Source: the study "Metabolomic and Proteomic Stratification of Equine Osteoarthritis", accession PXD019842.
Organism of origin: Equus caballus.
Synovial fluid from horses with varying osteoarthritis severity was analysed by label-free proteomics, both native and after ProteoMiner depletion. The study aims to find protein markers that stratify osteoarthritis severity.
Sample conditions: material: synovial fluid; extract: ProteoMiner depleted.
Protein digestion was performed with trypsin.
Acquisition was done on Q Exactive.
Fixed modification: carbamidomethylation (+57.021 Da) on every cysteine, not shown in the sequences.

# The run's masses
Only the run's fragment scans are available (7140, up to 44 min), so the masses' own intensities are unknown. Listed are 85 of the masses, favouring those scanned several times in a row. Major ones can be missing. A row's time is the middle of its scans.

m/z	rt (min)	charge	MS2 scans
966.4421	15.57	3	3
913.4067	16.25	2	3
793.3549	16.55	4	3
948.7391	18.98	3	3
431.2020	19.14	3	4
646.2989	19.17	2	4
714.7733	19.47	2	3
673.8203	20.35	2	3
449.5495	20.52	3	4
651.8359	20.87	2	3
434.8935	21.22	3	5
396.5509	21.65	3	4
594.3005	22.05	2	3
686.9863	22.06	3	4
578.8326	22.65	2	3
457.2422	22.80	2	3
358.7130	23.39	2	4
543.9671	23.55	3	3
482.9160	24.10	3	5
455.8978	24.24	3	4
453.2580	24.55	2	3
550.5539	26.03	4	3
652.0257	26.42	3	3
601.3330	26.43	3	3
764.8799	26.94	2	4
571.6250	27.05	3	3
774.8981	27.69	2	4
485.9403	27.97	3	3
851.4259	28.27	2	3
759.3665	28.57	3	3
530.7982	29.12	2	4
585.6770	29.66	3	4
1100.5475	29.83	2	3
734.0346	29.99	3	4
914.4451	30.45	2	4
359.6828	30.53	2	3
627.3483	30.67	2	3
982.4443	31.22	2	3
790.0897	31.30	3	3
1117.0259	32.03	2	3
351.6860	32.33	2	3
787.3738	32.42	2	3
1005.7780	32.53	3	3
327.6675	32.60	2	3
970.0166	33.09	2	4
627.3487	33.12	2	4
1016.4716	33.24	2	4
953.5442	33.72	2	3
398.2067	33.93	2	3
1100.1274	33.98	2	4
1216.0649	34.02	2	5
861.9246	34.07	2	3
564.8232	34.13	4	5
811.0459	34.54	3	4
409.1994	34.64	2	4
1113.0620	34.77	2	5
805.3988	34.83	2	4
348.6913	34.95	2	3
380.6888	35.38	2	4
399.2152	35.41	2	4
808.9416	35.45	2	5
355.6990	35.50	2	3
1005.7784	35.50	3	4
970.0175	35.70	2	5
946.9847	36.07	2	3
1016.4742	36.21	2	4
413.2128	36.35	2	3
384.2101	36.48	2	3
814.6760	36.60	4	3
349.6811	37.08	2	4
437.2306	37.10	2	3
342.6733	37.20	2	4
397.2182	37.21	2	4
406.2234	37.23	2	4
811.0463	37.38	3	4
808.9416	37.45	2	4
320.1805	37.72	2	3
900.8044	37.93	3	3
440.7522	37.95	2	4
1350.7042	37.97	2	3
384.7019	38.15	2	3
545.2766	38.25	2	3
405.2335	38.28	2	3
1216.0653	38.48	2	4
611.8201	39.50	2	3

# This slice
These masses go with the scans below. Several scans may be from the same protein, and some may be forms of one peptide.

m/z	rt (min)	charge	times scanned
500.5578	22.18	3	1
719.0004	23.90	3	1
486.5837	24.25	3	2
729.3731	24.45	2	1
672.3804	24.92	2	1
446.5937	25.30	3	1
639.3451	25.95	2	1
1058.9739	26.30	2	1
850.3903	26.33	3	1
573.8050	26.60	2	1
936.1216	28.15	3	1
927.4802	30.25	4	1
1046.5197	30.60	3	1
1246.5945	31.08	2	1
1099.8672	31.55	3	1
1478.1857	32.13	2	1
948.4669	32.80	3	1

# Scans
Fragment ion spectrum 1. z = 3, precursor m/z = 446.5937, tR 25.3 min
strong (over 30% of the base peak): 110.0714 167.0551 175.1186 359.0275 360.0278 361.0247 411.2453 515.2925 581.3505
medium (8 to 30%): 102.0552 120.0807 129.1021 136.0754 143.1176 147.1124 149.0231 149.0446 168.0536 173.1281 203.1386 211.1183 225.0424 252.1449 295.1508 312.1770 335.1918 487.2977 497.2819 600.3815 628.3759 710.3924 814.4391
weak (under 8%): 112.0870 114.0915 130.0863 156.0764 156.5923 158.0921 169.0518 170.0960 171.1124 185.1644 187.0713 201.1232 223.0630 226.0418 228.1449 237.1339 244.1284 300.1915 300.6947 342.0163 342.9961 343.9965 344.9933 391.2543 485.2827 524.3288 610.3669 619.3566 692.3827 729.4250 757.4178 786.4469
Assigned peaks: {"y1": 175.1186, "imm. H": 110.0714, "b5": 515.2925, "y5": 581.3505, "y3": 411.2453, "imm. E": 102.0552, "y2": 312.1770, "a6": 600.3815, "b6": 628.3759, "a5": 487.2977, "b5-H2O": 497.2819, "y6": 710.3924, "y2-NH3": 295.1508, "b8": 814.4391, "b2-NH3": 211.1183, "y6-H2O": 692.3827, "y2++": 156.5923, "y1-NH3": 158.0921, "b6-H2O": 610.3669, "b2": 228.1449, "y4": 524.3288, "a7": 729.4250, "b7": 757.4178, "a8": 786.4469, "imm. R-NH3": 112.0870}
Leading candidate: ARLSSLEGLVHR [0.99]

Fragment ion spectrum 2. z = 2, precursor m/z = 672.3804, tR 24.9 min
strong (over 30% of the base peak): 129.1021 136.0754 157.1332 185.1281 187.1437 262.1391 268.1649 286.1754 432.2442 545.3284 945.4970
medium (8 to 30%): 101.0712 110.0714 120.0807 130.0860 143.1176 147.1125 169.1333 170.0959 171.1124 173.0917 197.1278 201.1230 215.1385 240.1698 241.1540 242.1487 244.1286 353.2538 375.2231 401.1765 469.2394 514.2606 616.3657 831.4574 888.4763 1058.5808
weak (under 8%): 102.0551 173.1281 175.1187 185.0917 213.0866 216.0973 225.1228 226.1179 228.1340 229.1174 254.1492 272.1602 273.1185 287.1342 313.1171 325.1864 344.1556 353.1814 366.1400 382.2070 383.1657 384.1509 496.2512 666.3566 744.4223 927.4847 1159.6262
Assigned peaks: {"b2": 185.1281, "y10": 945.4970, "internal TL-CO": 187.1437, "a2": 157.1332, "y4": 432.2442, "b3-H2O": 268.1649, "b3": 286.1754, "y1-H2O": 129.1021, "y2": 262.1391, "y5": 545.3284, "y1": 147.1125, "y6": 616.3657, "y9": 888.4763, "internal TL": 215.1385, "internal LD-CO": 201.1230, "y11": 1058.5808, "imm. Q": 101.0712, "internal AT": 173.0917, "internal ALG": 242.1487, "internal LG": 171.1124, "internal LG-CO": 143.1176, "y1-NH3": 130.0860, "y8": 831.4574, "internal TL-H2O": 197.1278, "y3": 375.2231, "y2-H2O": 244.1286, "internal GSQ": 273.1185, "y12": 1159.6262, "internal SQ": 216.0973, "internal LD": 229.1174, "y7": 744.4223, "internal TLG": 272.1602, "y10-H2O": 927.4847, "internal LGG": 228.1340, "internal GSQA": 344.1556, "internal TLG-H2O": 254.1492, "internal SQA": 287.1342}
Leading candidate: LATLGGSQALGLDK [0.99]

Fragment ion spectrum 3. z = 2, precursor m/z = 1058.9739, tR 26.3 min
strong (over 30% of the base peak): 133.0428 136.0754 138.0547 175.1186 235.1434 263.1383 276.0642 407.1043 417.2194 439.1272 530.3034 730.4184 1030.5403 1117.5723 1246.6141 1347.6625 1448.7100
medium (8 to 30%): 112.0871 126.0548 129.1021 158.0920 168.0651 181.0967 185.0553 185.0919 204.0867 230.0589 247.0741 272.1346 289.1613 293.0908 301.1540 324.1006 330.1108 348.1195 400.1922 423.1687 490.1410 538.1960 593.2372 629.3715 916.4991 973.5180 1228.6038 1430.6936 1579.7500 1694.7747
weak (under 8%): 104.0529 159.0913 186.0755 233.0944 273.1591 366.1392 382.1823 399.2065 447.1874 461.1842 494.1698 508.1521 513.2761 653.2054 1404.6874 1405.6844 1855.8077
Assigned peaks: {"imm. Y": 136.0754, "internal CD": 276.0642, "y10": 1117.5723, "a2": 235.1434, "y4": 530.3034, "y12": 1347.6625, "imm. C(cam)": 133.0428, "y3": 417.2194, "y9": 1030.5403, "internal YCD": 439.1272, "y13": 1448.7100, "y1": 175.1186, "y11": 1246.6141, "b2": 263.1383, "internal CDM": 407.1043, "y6": 730.4184, "y2": 289.1613, "y5": 629.3715, "b4": 538.1960, "y8": 973.5180, "internal YC": 324.1006, "internal DMT": 348.1195, "y14": 1579.7500, "y2-NH3": 272.1346, "y15": 1694.7747, "y7": 916.4991, "y3-NH3": 400.1922, "b3": 423.1687, "y1-NH3": 158.0920, "y11-H2O": 1228.6038, "internal DMT-H2O": 330.1108, "imm. R-NH3": 112.0871, "internal DM": 247.0741, "y13-H2O": 1430.6936, "y4-NH3": 513.2761, "imm. M": 104.0529, "internal CDMT": 508.1521, "y3-H2O": 399.2065, "imm. W": 159.0913, "internal MT": 233.0944}
Leading candidate: VYCDMTTESGGWTVIQNR [0.99]

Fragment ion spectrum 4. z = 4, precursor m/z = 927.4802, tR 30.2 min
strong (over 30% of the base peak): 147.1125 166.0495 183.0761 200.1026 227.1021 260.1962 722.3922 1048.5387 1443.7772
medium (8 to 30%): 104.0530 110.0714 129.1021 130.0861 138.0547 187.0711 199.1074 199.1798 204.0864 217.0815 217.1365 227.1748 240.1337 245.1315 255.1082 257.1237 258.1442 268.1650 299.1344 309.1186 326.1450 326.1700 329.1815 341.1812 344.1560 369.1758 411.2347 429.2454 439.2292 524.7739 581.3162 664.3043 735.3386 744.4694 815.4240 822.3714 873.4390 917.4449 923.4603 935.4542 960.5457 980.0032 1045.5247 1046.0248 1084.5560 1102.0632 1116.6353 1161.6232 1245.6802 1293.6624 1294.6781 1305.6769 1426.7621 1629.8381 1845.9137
Assigned peaks: {"b2": 200.1026, "y13": 1443.7772, "b2-NH3": 183.0761, "y13++": 722.3922, "internal PE": 227.1021, "y1": 147.1125, "y2": 260.1962, "y10": 1116.6353, "y15++": 815.4240, "b3": 257.1237, "b4-H2O": 326.1450, "y1-H2O": 129.1021, "internal GSL-H2O": 240.1337, "y1-NH3": 130.0861, "internal IM-CO": 217.1365, "y6": 744.4694, "y17++": 923.4603, "internal IM": 245.1315, "y8": 960.5457, "internal PT": 199.1074, "internal PEV": 326.1700, "y19++ iso1": 1046.0248, "y15": 1629.8381, "b5-H2O": 439.2292, "b4": 344.1560, "imm. M": 104.0530, "imm. H": 110.0714, "internal IL": 227.1748, "y11": 1245.6802, "y18++": 980.0032, "y19++": 1045.5247, "y17": 1845.9137, "internal TD": 217.0815, "internal IL-CO": 199.1798, "y13-NH3": 1426.7621, "internal GSL": 258.1442, "y20++": 1102.0632, "internal PEVSNH": 664.3043, "internal GE": 187.0711, "internal SQI": 329.1815}
Leading candidate: AQGSLPEVSNHASILIMLTDGEPTEGVTDRSQILK [0.90]

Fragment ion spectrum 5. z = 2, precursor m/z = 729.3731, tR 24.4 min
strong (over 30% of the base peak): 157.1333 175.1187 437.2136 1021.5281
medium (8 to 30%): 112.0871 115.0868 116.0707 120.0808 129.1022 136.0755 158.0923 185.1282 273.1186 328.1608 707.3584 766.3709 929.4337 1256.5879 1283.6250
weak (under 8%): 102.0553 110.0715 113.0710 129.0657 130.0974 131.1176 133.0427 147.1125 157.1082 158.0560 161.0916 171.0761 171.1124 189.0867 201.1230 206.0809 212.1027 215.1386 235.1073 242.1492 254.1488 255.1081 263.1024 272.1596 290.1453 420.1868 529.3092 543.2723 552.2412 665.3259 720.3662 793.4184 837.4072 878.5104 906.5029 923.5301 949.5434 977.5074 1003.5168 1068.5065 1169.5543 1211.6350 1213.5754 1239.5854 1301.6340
Assigned peaks: {"y1": 175.1187, "a2": 157.1333, "y3": 437.2136, "b9": 1021.5281, "imm. F": 120.0808, "imm. Y": 136.0755, "y7": 929.4337, "b2": 185.1282, "b11": 1283.6250, "imm. R-NH3": 112.0871, "y1-NH3": 158.0923, "y10-NH3": 1256.5879, "y2-NH3": 273.1186, "y6": 766.3709, "b5": 529.3092, "precursor-H2O++": 720.3662, "internal DF-CO": 235.1073, "y4": 552.2412, "internal ST-H2O": 171.0761, "internal TL": 215.1386, "y5": 665.3259, "b3": 272.1596, "internal DF": 263.1024, "internal ST": 189.0867, "y1-H2O": 157.1082, "y2": 290.1453, "a8": 878.5104, "y3-NH3": 420.1868, "y8++": 543.2723, "b3-H2O": 254.1488, "y9-NH3": 1169.5543, "internal ST-CO": 161.0916, "y8-NH3": 1068.5065, "b8": 906.5029, "b9-H2O": 1003.5168, "b7": 793.4184, "internal IS": 201.1230}
Leading candidate: AISTRYTLDFDR [0.99]

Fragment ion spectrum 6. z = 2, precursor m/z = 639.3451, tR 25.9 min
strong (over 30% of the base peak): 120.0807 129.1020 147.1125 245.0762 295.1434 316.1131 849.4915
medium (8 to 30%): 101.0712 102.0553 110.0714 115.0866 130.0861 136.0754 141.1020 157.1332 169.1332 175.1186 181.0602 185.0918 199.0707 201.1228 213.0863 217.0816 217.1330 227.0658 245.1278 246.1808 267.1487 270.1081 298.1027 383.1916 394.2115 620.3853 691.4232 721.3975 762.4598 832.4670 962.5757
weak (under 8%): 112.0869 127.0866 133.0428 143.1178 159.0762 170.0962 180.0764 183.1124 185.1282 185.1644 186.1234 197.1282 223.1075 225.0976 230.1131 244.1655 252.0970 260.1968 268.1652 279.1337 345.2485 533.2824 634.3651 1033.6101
Assigned peaks: {"y8": 849.4915, "b2": 245.0762, "imm. F": 120.0807, "b3": 316.1131, "y1-H2O": 129.1020, "y1": 147.1125, "y1-NH3": 130.0861, "y7": 762.4598, "b3-H2O": 298.1027, "b2-H2O": 227.0658, "internal AI-CO": 157.1332, "y6": 691.4232, "y9": 962.5757, "a1": 102.0553, "a2": 217.0816, "y8-NH3": 832.4670, "internal IS": 201.1228, "y5": 620.3853, "internal IS-H2O": 183.1124, "y2": 260.1968, "internal SA": 159.0762, "y10": 1033.6101, "internal SAA": 230.1131, "imm. R-NH3": 112.0869, "internal AI": 185.1282}
Leading candidate: EDAISAAFRGLK [0.99]

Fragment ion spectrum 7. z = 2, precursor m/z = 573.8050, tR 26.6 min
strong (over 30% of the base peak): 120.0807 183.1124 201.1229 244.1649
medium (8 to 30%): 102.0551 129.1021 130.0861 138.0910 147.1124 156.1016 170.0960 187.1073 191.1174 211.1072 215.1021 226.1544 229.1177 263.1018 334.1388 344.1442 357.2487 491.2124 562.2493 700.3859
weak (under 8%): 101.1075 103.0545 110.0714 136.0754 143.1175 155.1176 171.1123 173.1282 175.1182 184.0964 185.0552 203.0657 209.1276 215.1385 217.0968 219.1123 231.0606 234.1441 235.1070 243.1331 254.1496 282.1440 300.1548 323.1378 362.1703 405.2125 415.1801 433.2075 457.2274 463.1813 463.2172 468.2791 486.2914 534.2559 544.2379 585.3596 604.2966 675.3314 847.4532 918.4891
Assigned peaks: {"imm. F": 120.0807, "a2": 201.1229, "y2": 244.1649, "b2": 229.1177, "internal DVE": 344.1442, "y1": 147.1124, "internal AFD": 334.1388, "y1-H2O": 129.1021, "internal AF-CO": 191.1174, "internal DV": 215.1021, "y2-H2O": 226.1544, "internal DV-CO": 187.1073, "a1": 102.0551, "y6": 700.3859, "internal FD": 263.1018, "internal FDVE": 491.2124, "b5": 562.2493, "y1-NH3": 130.0861, "b2-H2O": 211.1072, "y3": 357.2487, "internal AF": 219.1123, "internal FDV": 362.1703, "internal VAFD": 433.2075, "y5": 585.3596, "b3-H2O": 282.1440, "b5-H2O": 544.2379, "y7": 847.4532, "y8": 918.4891, "y4": 486.2914, "b3": 300.1548, "a5": 534.2559, "internal FD-CO": 235.1070, "imm. K": 101.1075, "internal DVEI": 457.2274, "internal VA-CO": 143.1175, "internal EI-CO": 215.1385, "internal VA": 171.1123, "internal EI": 243.1331, "y4-H2O": 468.2791}
Leading candidate: EVAFDVEIPK [0.99]

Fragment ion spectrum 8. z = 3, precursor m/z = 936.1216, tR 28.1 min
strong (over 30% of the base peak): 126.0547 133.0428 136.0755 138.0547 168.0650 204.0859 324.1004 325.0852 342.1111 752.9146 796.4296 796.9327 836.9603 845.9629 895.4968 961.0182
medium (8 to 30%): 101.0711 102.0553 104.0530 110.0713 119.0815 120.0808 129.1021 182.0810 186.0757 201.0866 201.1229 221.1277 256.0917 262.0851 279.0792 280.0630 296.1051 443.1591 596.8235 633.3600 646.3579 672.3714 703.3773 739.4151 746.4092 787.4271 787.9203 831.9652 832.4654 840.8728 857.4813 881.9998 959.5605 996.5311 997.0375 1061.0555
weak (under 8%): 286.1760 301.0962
Assigned peaks: {"b17++": 895.4968, "imm. C(cam)": 133.0428, "y2": 342.1111, "b16++": 845.9629, "b18++": 961.0182, "imm. Y": 136.0755, "b15++ iso1": 796.9327, "b16-H2O++": 836.9603, "b14++": 752.9146, "y2-H2O": 324.1004, "b15++": 796.4296, "b8": 857.4813, "imm. H": 110.0713, "b15-NH3++": 787.9203, "b12++": 646.3579, "b19++ iso1": 997.0375, "b15-H2O++": 787.4271, "internal AE": 201.0866, "internal TC": 262.0851, "y1": 182.0810, "b11++": 596.8235, "b20++": 1061.0555, "imm. M": 104.0530, "b13++": 703.3773, "b19++": 996.5311, "imm. E": 102.0553, "b2": 201.1229, "y3": 443.1591, "b6": 672.3714, "internal VSV": 286.1760}
Leading candidate: SIDRLSGKPTHVNVSVVMAEADGTCY [0.99]

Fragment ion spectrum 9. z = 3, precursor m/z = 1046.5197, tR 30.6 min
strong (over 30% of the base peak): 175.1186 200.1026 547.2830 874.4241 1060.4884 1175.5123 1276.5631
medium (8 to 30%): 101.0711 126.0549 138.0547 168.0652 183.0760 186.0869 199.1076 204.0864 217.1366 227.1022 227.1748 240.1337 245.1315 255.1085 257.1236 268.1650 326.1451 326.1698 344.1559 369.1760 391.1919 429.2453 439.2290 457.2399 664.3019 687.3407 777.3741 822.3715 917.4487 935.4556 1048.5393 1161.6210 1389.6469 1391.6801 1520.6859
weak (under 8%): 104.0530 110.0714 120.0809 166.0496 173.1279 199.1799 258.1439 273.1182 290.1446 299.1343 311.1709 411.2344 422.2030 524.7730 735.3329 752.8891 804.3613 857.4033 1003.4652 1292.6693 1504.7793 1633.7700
Against scan 4, the neutral mass is about 569.35 Da lighter. Shared peaks include scan 4's b2, b3 and b4. Shifted by that mass: that scan's y6 to 175.1186 (y1 here), y8 to 391.1919 (y3 here), y10 to 547.2830 (y5 here), y13 to 874.4241 (y8 here), y15 to 1060.4884 (y10 here).
Assigned peaks: {"y8": 874.4241, "y10": 1060.4884, "y1": 175.1186, "b2": 200.1026, "y12": 1276.5631, "y5": 547.2830, "y11": 1175.5123, "y14": 1520.6859, "b2-NH3": 183.0760, "b4-H2O": 326.1451, "y13": 1389.6469, "b5-H2O": 439.2290, "internal PE": 227.1022, "internal IM-CO": 217.1366, "b3": 257.1236, "y3": 391.1919, "internal IM": 245.1315, "b4": 344.1559, "imm. Q": 101.0711, "a5": 429.2453, "internal GSL-H2O": 240.1337, "b14": 1391.6801, "internal PEVSNH": 664.3019, "b14-H2O++": 687.3407, "y7": 777.3741, "internal PEV": 326.1698, "b5": 457.2399, "internal QG": 186.0869, "internal IL": 227.1748, "internal PT": 199.1076, "imm. M": 104.0530, "y2-NH3": 273.1182, "y9": 1003.4652, "b15": 1504.7793, "imm. H": 110.0714, "y15": 1633.7700, "y8-NH3": 857.4033, "internal GSL": 258.1439, "internal IL-CO": 199.1799, "y2": 290.1446, "b15++": 752.8891}
Leading candidate: AQGSLPEVSNHASILIMLTDGEPTEGVTDR [0.99]

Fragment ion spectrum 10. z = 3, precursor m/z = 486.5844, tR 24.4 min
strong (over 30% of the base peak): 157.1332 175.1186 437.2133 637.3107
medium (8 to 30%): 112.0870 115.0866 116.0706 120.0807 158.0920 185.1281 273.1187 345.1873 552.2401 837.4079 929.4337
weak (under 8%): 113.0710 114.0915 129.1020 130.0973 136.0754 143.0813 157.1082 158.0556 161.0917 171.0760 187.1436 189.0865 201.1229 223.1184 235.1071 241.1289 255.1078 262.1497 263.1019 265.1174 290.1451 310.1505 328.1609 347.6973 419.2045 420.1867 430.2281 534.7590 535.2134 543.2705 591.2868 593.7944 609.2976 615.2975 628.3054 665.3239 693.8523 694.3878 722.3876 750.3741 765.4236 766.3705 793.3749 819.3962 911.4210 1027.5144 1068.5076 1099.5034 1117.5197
The same neutral mass as scan 5, at another charge and at about the same time. Recurring here: that scan's y1, y2, y3, y4, y5, y6, y7 and y8++.
Assigned peaks: {"a2": 157.1332, "y1": 175.1186, "y10++": 637.3107, "y3": 437.2133, "imm. F": 120.0807, "y7": 929.4337, "imm. R-NH3": 112.0870, "y4": 552.2401, "b2": 185.1281, "internal STR": 345.1873, "y2-NH3": 273.1187, "y1-NH3": 158.0920, "y6": 766.3705, "internal ST-CO": 161.0917, "imm. Y": 136.0754, "y5": 665.3239, "internal ST": 189.0865, "y10-H2O++": 628.3054, "internal DF-CO": 235.1071, "internal ST-H2O": 171.0760, "internal DF": 263.1019, "y2": 290.1451, "y3-NH3": 420.1867, "y11++": 693.8523, "y9++": 593.7944, "y1-H2O": 157.1082, "y8-NH3": 1068.5076, "y4-NH3": 535.2134, "internal YT": 265.1174, "y8-NH3++": 534.7590, "y7-H2O": 911.4210, "y3-H2O": 419.2045, "internal IS": 201.1229, "y8++": 543.2705}
Leading candidate: AISTRYTLDFDR [0.99]

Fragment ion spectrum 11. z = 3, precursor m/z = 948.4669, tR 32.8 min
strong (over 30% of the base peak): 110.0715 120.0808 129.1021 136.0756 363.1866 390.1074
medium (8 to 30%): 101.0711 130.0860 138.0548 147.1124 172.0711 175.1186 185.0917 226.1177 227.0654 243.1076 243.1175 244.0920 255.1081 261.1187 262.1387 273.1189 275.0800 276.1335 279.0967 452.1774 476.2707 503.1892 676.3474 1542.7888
Assigned peaks: {"imm. F": 120.0808, "imm. Y": 136.0756, "imm. H": 110.0715, "y1-H2O": 129.1021, "y3": 363.1866, "b3-H2O": 255.1081, "y1": 147.1124, "y1-NH3": 130.0860, "y6": 676.3474, "b3": 273.1189, "y14": 1542.7888, "y2": 262.1387, "y4": 476.2707, "b2": 172.0711}
Leading candidate: NGTTTACYFATIHTDSSLLLAEITDK [0.90]

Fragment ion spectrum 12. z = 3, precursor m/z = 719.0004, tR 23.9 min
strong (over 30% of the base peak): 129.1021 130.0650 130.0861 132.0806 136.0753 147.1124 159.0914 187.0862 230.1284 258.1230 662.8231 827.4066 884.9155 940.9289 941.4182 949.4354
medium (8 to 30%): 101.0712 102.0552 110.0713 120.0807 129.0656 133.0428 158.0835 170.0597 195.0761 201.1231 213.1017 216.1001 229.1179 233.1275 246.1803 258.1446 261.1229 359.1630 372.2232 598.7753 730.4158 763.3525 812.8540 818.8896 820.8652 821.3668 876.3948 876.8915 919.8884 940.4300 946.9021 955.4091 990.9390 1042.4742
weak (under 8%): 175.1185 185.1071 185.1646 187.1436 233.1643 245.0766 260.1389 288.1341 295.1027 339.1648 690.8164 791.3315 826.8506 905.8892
Assigned peaks: {"a2": 230.1284, "y15++": 949.4354, "b2": 258.1230, "imm. W": 159.0914, "y1-H2O": 129.1021, "y1": 147.1124, "y1-NH3": 130.0861, "y15-NH3++": 940.9289, "y14++": 884.9155, "y10++": 662.8231, "y13++": 827.4066, "imm. Y": 136.0753, "y15-H2O++": 940.4300, "y14-NH3++ iso1": 876.8915, "y14-NH3++": 876.3948, "y6": 730.4158, "y2": 246.1803, "imm. E": 102.0552, "imm. C(cam)": 133.0428, "b14++": 919.8884, "internal LD": 229.1179, "imm. Q": 101.0712, "internal LD-CO": 201.1231, "b15++": 955.4091, "y16++": 1042.4742, "b15-NH3++": 946.9021, "y13-NH3++": 818.8896, "b12++": 791.3315, "internal ED": 245.0766}
Leading candidate: AWEDTLDRYCDREQAVK [0.99]

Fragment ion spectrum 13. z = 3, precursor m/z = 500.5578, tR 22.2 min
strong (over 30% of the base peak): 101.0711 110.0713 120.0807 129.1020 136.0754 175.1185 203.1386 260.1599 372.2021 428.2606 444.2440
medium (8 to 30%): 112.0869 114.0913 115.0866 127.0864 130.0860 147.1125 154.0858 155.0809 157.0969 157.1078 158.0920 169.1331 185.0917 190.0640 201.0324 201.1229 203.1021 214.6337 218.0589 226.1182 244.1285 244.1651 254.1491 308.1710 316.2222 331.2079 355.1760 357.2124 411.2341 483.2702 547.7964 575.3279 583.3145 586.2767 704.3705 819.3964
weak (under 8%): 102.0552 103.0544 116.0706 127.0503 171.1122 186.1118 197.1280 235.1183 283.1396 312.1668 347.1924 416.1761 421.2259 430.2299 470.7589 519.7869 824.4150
Assigned peaks: {"imm. F": 120.0807, "imm. Y": 136.0754, "y4": 428.2606, "y1": 175.1185, "b2": 218.0589, "y7": 819.3964, "y3": 331.2079, "y6": 704.3705, "y4-NH3": 411.2341, "y5": 575.3279, "y4++": 214.6337, "y1-NH3": 158.0920, "a2": 190.0640, "imm. R-NH3": 112.0869, "y1-H2O": 157.1078, "internal PGV": 254.1491, "imm. E": 102.0552, "internal GDKD": 416.1761}
Leading candidate: GCYGDKDEFPGVR [0.99]

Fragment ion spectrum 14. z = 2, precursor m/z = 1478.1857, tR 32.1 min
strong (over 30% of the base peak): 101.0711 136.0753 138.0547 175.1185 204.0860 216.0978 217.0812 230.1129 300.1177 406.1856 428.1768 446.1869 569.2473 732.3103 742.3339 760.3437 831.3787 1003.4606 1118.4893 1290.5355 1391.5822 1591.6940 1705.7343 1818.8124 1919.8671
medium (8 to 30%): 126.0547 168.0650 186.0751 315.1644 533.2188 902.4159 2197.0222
Assigned peaks: {"y5": 732.3103, "y8": 1003.4606, "y9": 1118.4893, "y4": 569.2473, "y3": 406.1856, "y1": 175.1185, "y6": 831.3787, "imm. Q": 101.0711, "b2": 217.0812, "imm. Y": 136.0753, "y7": 902.4159}
Leading candidate: DTSKDQFSLQLSSVTAEDTAVYYCAR [0.90]

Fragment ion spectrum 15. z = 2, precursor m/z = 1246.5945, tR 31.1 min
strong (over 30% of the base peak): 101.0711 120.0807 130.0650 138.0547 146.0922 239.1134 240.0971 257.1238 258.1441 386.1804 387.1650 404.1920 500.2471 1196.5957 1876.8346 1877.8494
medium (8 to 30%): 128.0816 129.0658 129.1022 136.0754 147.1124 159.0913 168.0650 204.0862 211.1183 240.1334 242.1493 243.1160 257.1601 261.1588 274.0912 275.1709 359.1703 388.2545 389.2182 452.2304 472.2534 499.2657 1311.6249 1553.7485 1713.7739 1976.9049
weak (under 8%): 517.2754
Assigned peaks: {"b3-NH3": 387.1650, "b2": 257.1238, "imm. F": 120.0807, "b3": 404.1920, "b2-H2O": 239.1134, "y16 iso1": 1877.8494, "b2-NH3": 240.0971, "a1": 101.0711, "y2-NH3": 258.1441, "b3-H2O": 386.1804, "y16": 1876.8346, "b4-NH3": 500.2471, "y3": 388.2545, "y1-H2O": 129.1022, "y2": 275.1709, "internal LQ": 242.1493, "b4-H2O": 499.2657, "y2-H2O": 257.1601, "internal FL": 261.1588, "imm. W": 159.0913, "y1": 147.1124, "y12": 1311.6249, "imm. Y": 136.0754, "y14": 1553.7485, "internal QFL": 389.2182, "y15": 1713.7739, "b4": 517.2754}
Leading candidate: QQFLVYCEIDATGNGWTVLQK plus a sodium ion in place of a proton (+21.982 Da), site not determined [0.90]

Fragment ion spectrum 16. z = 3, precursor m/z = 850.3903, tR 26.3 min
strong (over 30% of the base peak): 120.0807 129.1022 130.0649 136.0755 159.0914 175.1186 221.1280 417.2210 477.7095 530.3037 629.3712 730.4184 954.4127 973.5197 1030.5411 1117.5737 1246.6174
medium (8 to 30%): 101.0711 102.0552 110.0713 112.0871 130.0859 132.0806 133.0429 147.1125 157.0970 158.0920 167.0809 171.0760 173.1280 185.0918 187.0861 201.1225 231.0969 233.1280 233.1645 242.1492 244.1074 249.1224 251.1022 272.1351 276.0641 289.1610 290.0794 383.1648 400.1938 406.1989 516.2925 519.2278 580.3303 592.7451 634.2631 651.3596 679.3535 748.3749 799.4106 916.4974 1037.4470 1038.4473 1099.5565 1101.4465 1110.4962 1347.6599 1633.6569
Relative to scan 3, the neutral mass is about 432.22 Da heavier. Recurring here: scan 3's y5, y6, y7, y8, y9, y10, y11 and y12.
Assigned peaks: {"y6": 730.4184, "imm. W": 159.0914, "y4": 530.3037, "y10": 1117.5737, "b3": 417.2210, "b7": 954.4127, "imm. Y": 136.0755, "y9": 1030.5411, "y5": 629.3712, "y1": 175.1186, "b7++": 477.7095, "y8": 973.5197, "y11": 1246.6174, "b5": 679.3535, "imm. C(cam)": 133.0429, "y7": 916.4974, "a2": 233.1280, "y2-NH3": 272.1351, "imm. R-NH3": 112.0871, "internal CD": 276.0641, "internal TE": 231.0969, "y2": 289.1610, "imm. E": 102.0552, "b3-NH3": 400.1938, "imm. Q": 101.0711, "y12": 1347.6599, "b8": 1101.4465, "b9-H2O++": 592.7451, "internal TV-CO": 173.1280, "b8-CH4SO iso1": 1038.4473, "internal TV": 201.1225, "b8-CH4SO": 1037.4470, "b4": 516.2925, "internal IQ": 242.1492, "y1-NH3": 158.0920, "b14": 1633.6569, "a5": 651.3596, "internal GW": 244.1074, "y10-H2O": 1099.5565}
Leading candidate: PYRVYCDM(ox)TTESGGWTVIQNR [0.99]

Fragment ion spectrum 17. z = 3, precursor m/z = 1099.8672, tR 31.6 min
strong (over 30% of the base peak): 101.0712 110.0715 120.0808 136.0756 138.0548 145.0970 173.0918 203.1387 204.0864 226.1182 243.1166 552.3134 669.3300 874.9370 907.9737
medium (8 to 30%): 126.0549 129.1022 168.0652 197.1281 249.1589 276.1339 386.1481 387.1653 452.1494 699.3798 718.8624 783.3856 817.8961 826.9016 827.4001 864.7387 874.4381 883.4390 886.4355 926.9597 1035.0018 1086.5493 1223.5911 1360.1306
Assigned peaks: {"imm. Y": 136.0756, "imm. F": 120.0808, "internal TA": 173.0918, "b12++": 669.3300, "internal TA-CO": 145.0970, "imm. H": 110.0715, "y2": 203.1387, "b16-NH3++": 874.9370, "imm. Q": 101.0712, "b15++ iso1": 827.4001, "b10": 1086.5493, "b13++": 718.8624, "b16-H2O++": 874.4381, "b17++": 926.9597, "b14++": 783.3856, "b16++": 883.4390, "b15++": 826.9016, "b8": 886.4355, "b15-H2O++": 817.8961, "internal FQ": 276.1339}
Leading candidate: SVRNSVNELSHNVESISQSSSSNFQYITAL [0.90]

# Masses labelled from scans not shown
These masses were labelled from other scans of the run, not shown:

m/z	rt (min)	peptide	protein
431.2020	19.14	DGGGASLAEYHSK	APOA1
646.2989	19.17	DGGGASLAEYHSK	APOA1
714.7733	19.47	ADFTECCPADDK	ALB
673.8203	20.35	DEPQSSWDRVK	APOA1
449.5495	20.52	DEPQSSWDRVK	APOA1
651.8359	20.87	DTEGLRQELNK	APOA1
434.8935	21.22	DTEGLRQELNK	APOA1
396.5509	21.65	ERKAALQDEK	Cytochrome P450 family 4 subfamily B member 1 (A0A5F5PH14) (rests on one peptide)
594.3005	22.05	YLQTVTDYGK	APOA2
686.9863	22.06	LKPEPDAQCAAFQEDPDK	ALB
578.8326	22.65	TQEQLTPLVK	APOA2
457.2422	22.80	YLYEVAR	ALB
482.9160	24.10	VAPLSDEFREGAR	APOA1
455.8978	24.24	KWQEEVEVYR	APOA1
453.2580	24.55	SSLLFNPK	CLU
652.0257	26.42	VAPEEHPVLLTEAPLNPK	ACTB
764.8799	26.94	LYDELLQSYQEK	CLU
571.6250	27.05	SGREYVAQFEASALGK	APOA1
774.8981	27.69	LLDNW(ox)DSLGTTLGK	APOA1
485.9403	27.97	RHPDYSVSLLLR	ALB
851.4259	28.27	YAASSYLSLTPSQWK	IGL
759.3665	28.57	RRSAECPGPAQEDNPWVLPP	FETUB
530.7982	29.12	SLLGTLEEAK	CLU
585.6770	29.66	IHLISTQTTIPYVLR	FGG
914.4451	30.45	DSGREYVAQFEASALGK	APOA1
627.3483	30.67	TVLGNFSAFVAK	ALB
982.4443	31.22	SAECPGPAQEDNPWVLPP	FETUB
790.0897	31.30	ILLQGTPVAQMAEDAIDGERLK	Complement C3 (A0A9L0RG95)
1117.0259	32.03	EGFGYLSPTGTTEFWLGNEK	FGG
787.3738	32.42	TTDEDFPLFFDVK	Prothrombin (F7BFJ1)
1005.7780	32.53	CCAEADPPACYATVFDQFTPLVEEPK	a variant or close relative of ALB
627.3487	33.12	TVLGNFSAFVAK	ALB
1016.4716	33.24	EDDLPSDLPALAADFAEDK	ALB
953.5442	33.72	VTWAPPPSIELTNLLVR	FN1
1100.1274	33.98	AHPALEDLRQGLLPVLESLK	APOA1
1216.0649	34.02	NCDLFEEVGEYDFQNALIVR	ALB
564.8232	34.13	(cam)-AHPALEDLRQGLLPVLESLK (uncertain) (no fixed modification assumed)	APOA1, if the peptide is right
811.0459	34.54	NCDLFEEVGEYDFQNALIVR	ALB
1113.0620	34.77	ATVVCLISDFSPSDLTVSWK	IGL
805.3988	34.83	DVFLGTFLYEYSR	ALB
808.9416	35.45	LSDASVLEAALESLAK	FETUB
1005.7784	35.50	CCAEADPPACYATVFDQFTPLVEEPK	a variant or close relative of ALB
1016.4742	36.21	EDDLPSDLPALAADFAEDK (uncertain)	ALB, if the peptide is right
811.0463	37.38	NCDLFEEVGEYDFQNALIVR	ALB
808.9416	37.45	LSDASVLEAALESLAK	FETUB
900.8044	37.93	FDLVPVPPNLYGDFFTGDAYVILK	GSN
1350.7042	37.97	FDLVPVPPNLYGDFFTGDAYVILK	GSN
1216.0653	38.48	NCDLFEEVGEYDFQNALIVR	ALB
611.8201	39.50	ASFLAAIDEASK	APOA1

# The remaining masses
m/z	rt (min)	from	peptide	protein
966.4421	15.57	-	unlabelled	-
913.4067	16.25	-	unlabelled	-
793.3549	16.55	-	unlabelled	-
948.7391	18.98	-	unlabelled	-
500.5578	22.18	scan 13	GCYGDKDEFPGVR	ACAN
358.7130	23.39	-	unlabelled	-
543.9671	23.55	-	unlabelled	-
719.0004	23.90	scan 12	AWEDTLDRYCDREQAVK	ECM1
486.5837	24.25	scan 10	AISTRYTLDFDR	ACAN
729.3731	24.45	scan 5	AISTRYTLDFDR	ACAN
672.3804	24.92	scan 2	LATLGGSQALGLDK	GDA
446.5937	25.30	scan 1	ARLSSLEGLVHR	MYOC
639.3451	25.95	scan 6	EDAISAAFRGLK	LUM
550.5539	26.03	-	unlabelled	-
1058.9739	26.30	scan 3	VYCDMTTESGGWTVIQNR	FGB
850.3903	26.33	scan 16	PYRVYCDM(ox)TTESGGWTVIQNR	FGB
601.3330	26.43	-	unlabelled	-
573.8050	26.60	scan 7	EVAFDVEIPK	ITIH1
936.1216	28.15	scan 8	SIDRLSGKPTHVNVSVVMAEADGTCY	Ig-like domain-containing protein (A0A9L0SDG9)
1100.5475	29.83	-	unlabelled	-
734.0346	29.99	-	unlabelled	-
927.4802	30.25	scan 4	AQGSLPEVSNHASILIMLTDGEPTEGVTDRSQILK	ITIH1
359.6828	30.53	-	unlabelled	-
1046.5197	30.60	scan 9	AQGSLPEVSNHASILIMLTDGEPTEGVTDR	ITIH1
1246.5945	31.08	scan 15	QQFLVYCEIDATGNGWTVLQK with a sodium ion in place of a proton (+21.982 Da) (unlocalised)	FGG
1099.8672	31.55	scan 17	SVRNSVNELSHNVESISQSSSSNFQYITAL	FGB
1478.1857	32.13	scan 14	DTSKDQFSLQLSSVTAEDTAVYYCAR	Ig-like domain-containing protein (H9GZQ3)
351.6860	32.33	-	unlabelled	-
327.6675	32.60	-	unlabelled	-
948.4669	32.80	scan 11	NGTTTACYFATIHTDSSLLLAEITDK	GDA
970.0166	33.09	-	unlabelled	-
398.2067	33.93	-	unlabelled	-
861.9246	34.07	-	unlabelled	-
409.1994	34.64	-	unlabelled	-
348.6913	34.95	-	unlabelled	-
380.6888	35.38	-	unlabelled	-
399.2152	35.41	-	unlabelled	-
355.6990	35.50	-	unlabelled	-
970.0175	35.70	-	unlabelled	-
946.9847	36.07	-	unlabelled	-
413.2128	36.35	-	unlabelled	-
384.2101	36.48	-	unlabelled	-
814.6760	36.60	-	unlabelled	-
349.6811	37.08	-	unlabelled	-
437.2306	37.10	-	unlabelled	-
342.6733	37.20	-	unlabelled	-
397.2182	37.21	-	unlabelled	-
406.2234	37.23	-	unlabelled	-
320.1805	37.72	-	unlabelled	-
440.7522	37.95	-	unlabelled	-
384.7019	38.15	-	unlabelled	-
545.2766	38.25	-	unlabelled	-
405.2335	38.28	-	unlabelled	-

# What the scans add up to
- Scans 2 and 11: 2 peptides of Guanine deaminase (GDA, A0A9L0RZV4). These scans cover residues 134-159 and 382-395 of its 465 residues.
- Scans 3, 16 and 17: 3 peptides of Fibrinogen beta chain (FGB, F6PH38). These scans cover residues 126-155 and 269-289 of its 495 residues.
- Scans 4, 7 and 9: 3 peptides of Inter-alpha-trypsin inhibitor heavy chain H1 (ITIH1, A0A9L0S1S1). These scans cover residues 83-92 and 383-417 of its 908 residues.
- Scans 5, 10 and 13: 2 peptides of Aggrecan core protein (ACAN, F7C3C6). These scans cover residues 159-170 and 219-231 of its 2665 residues.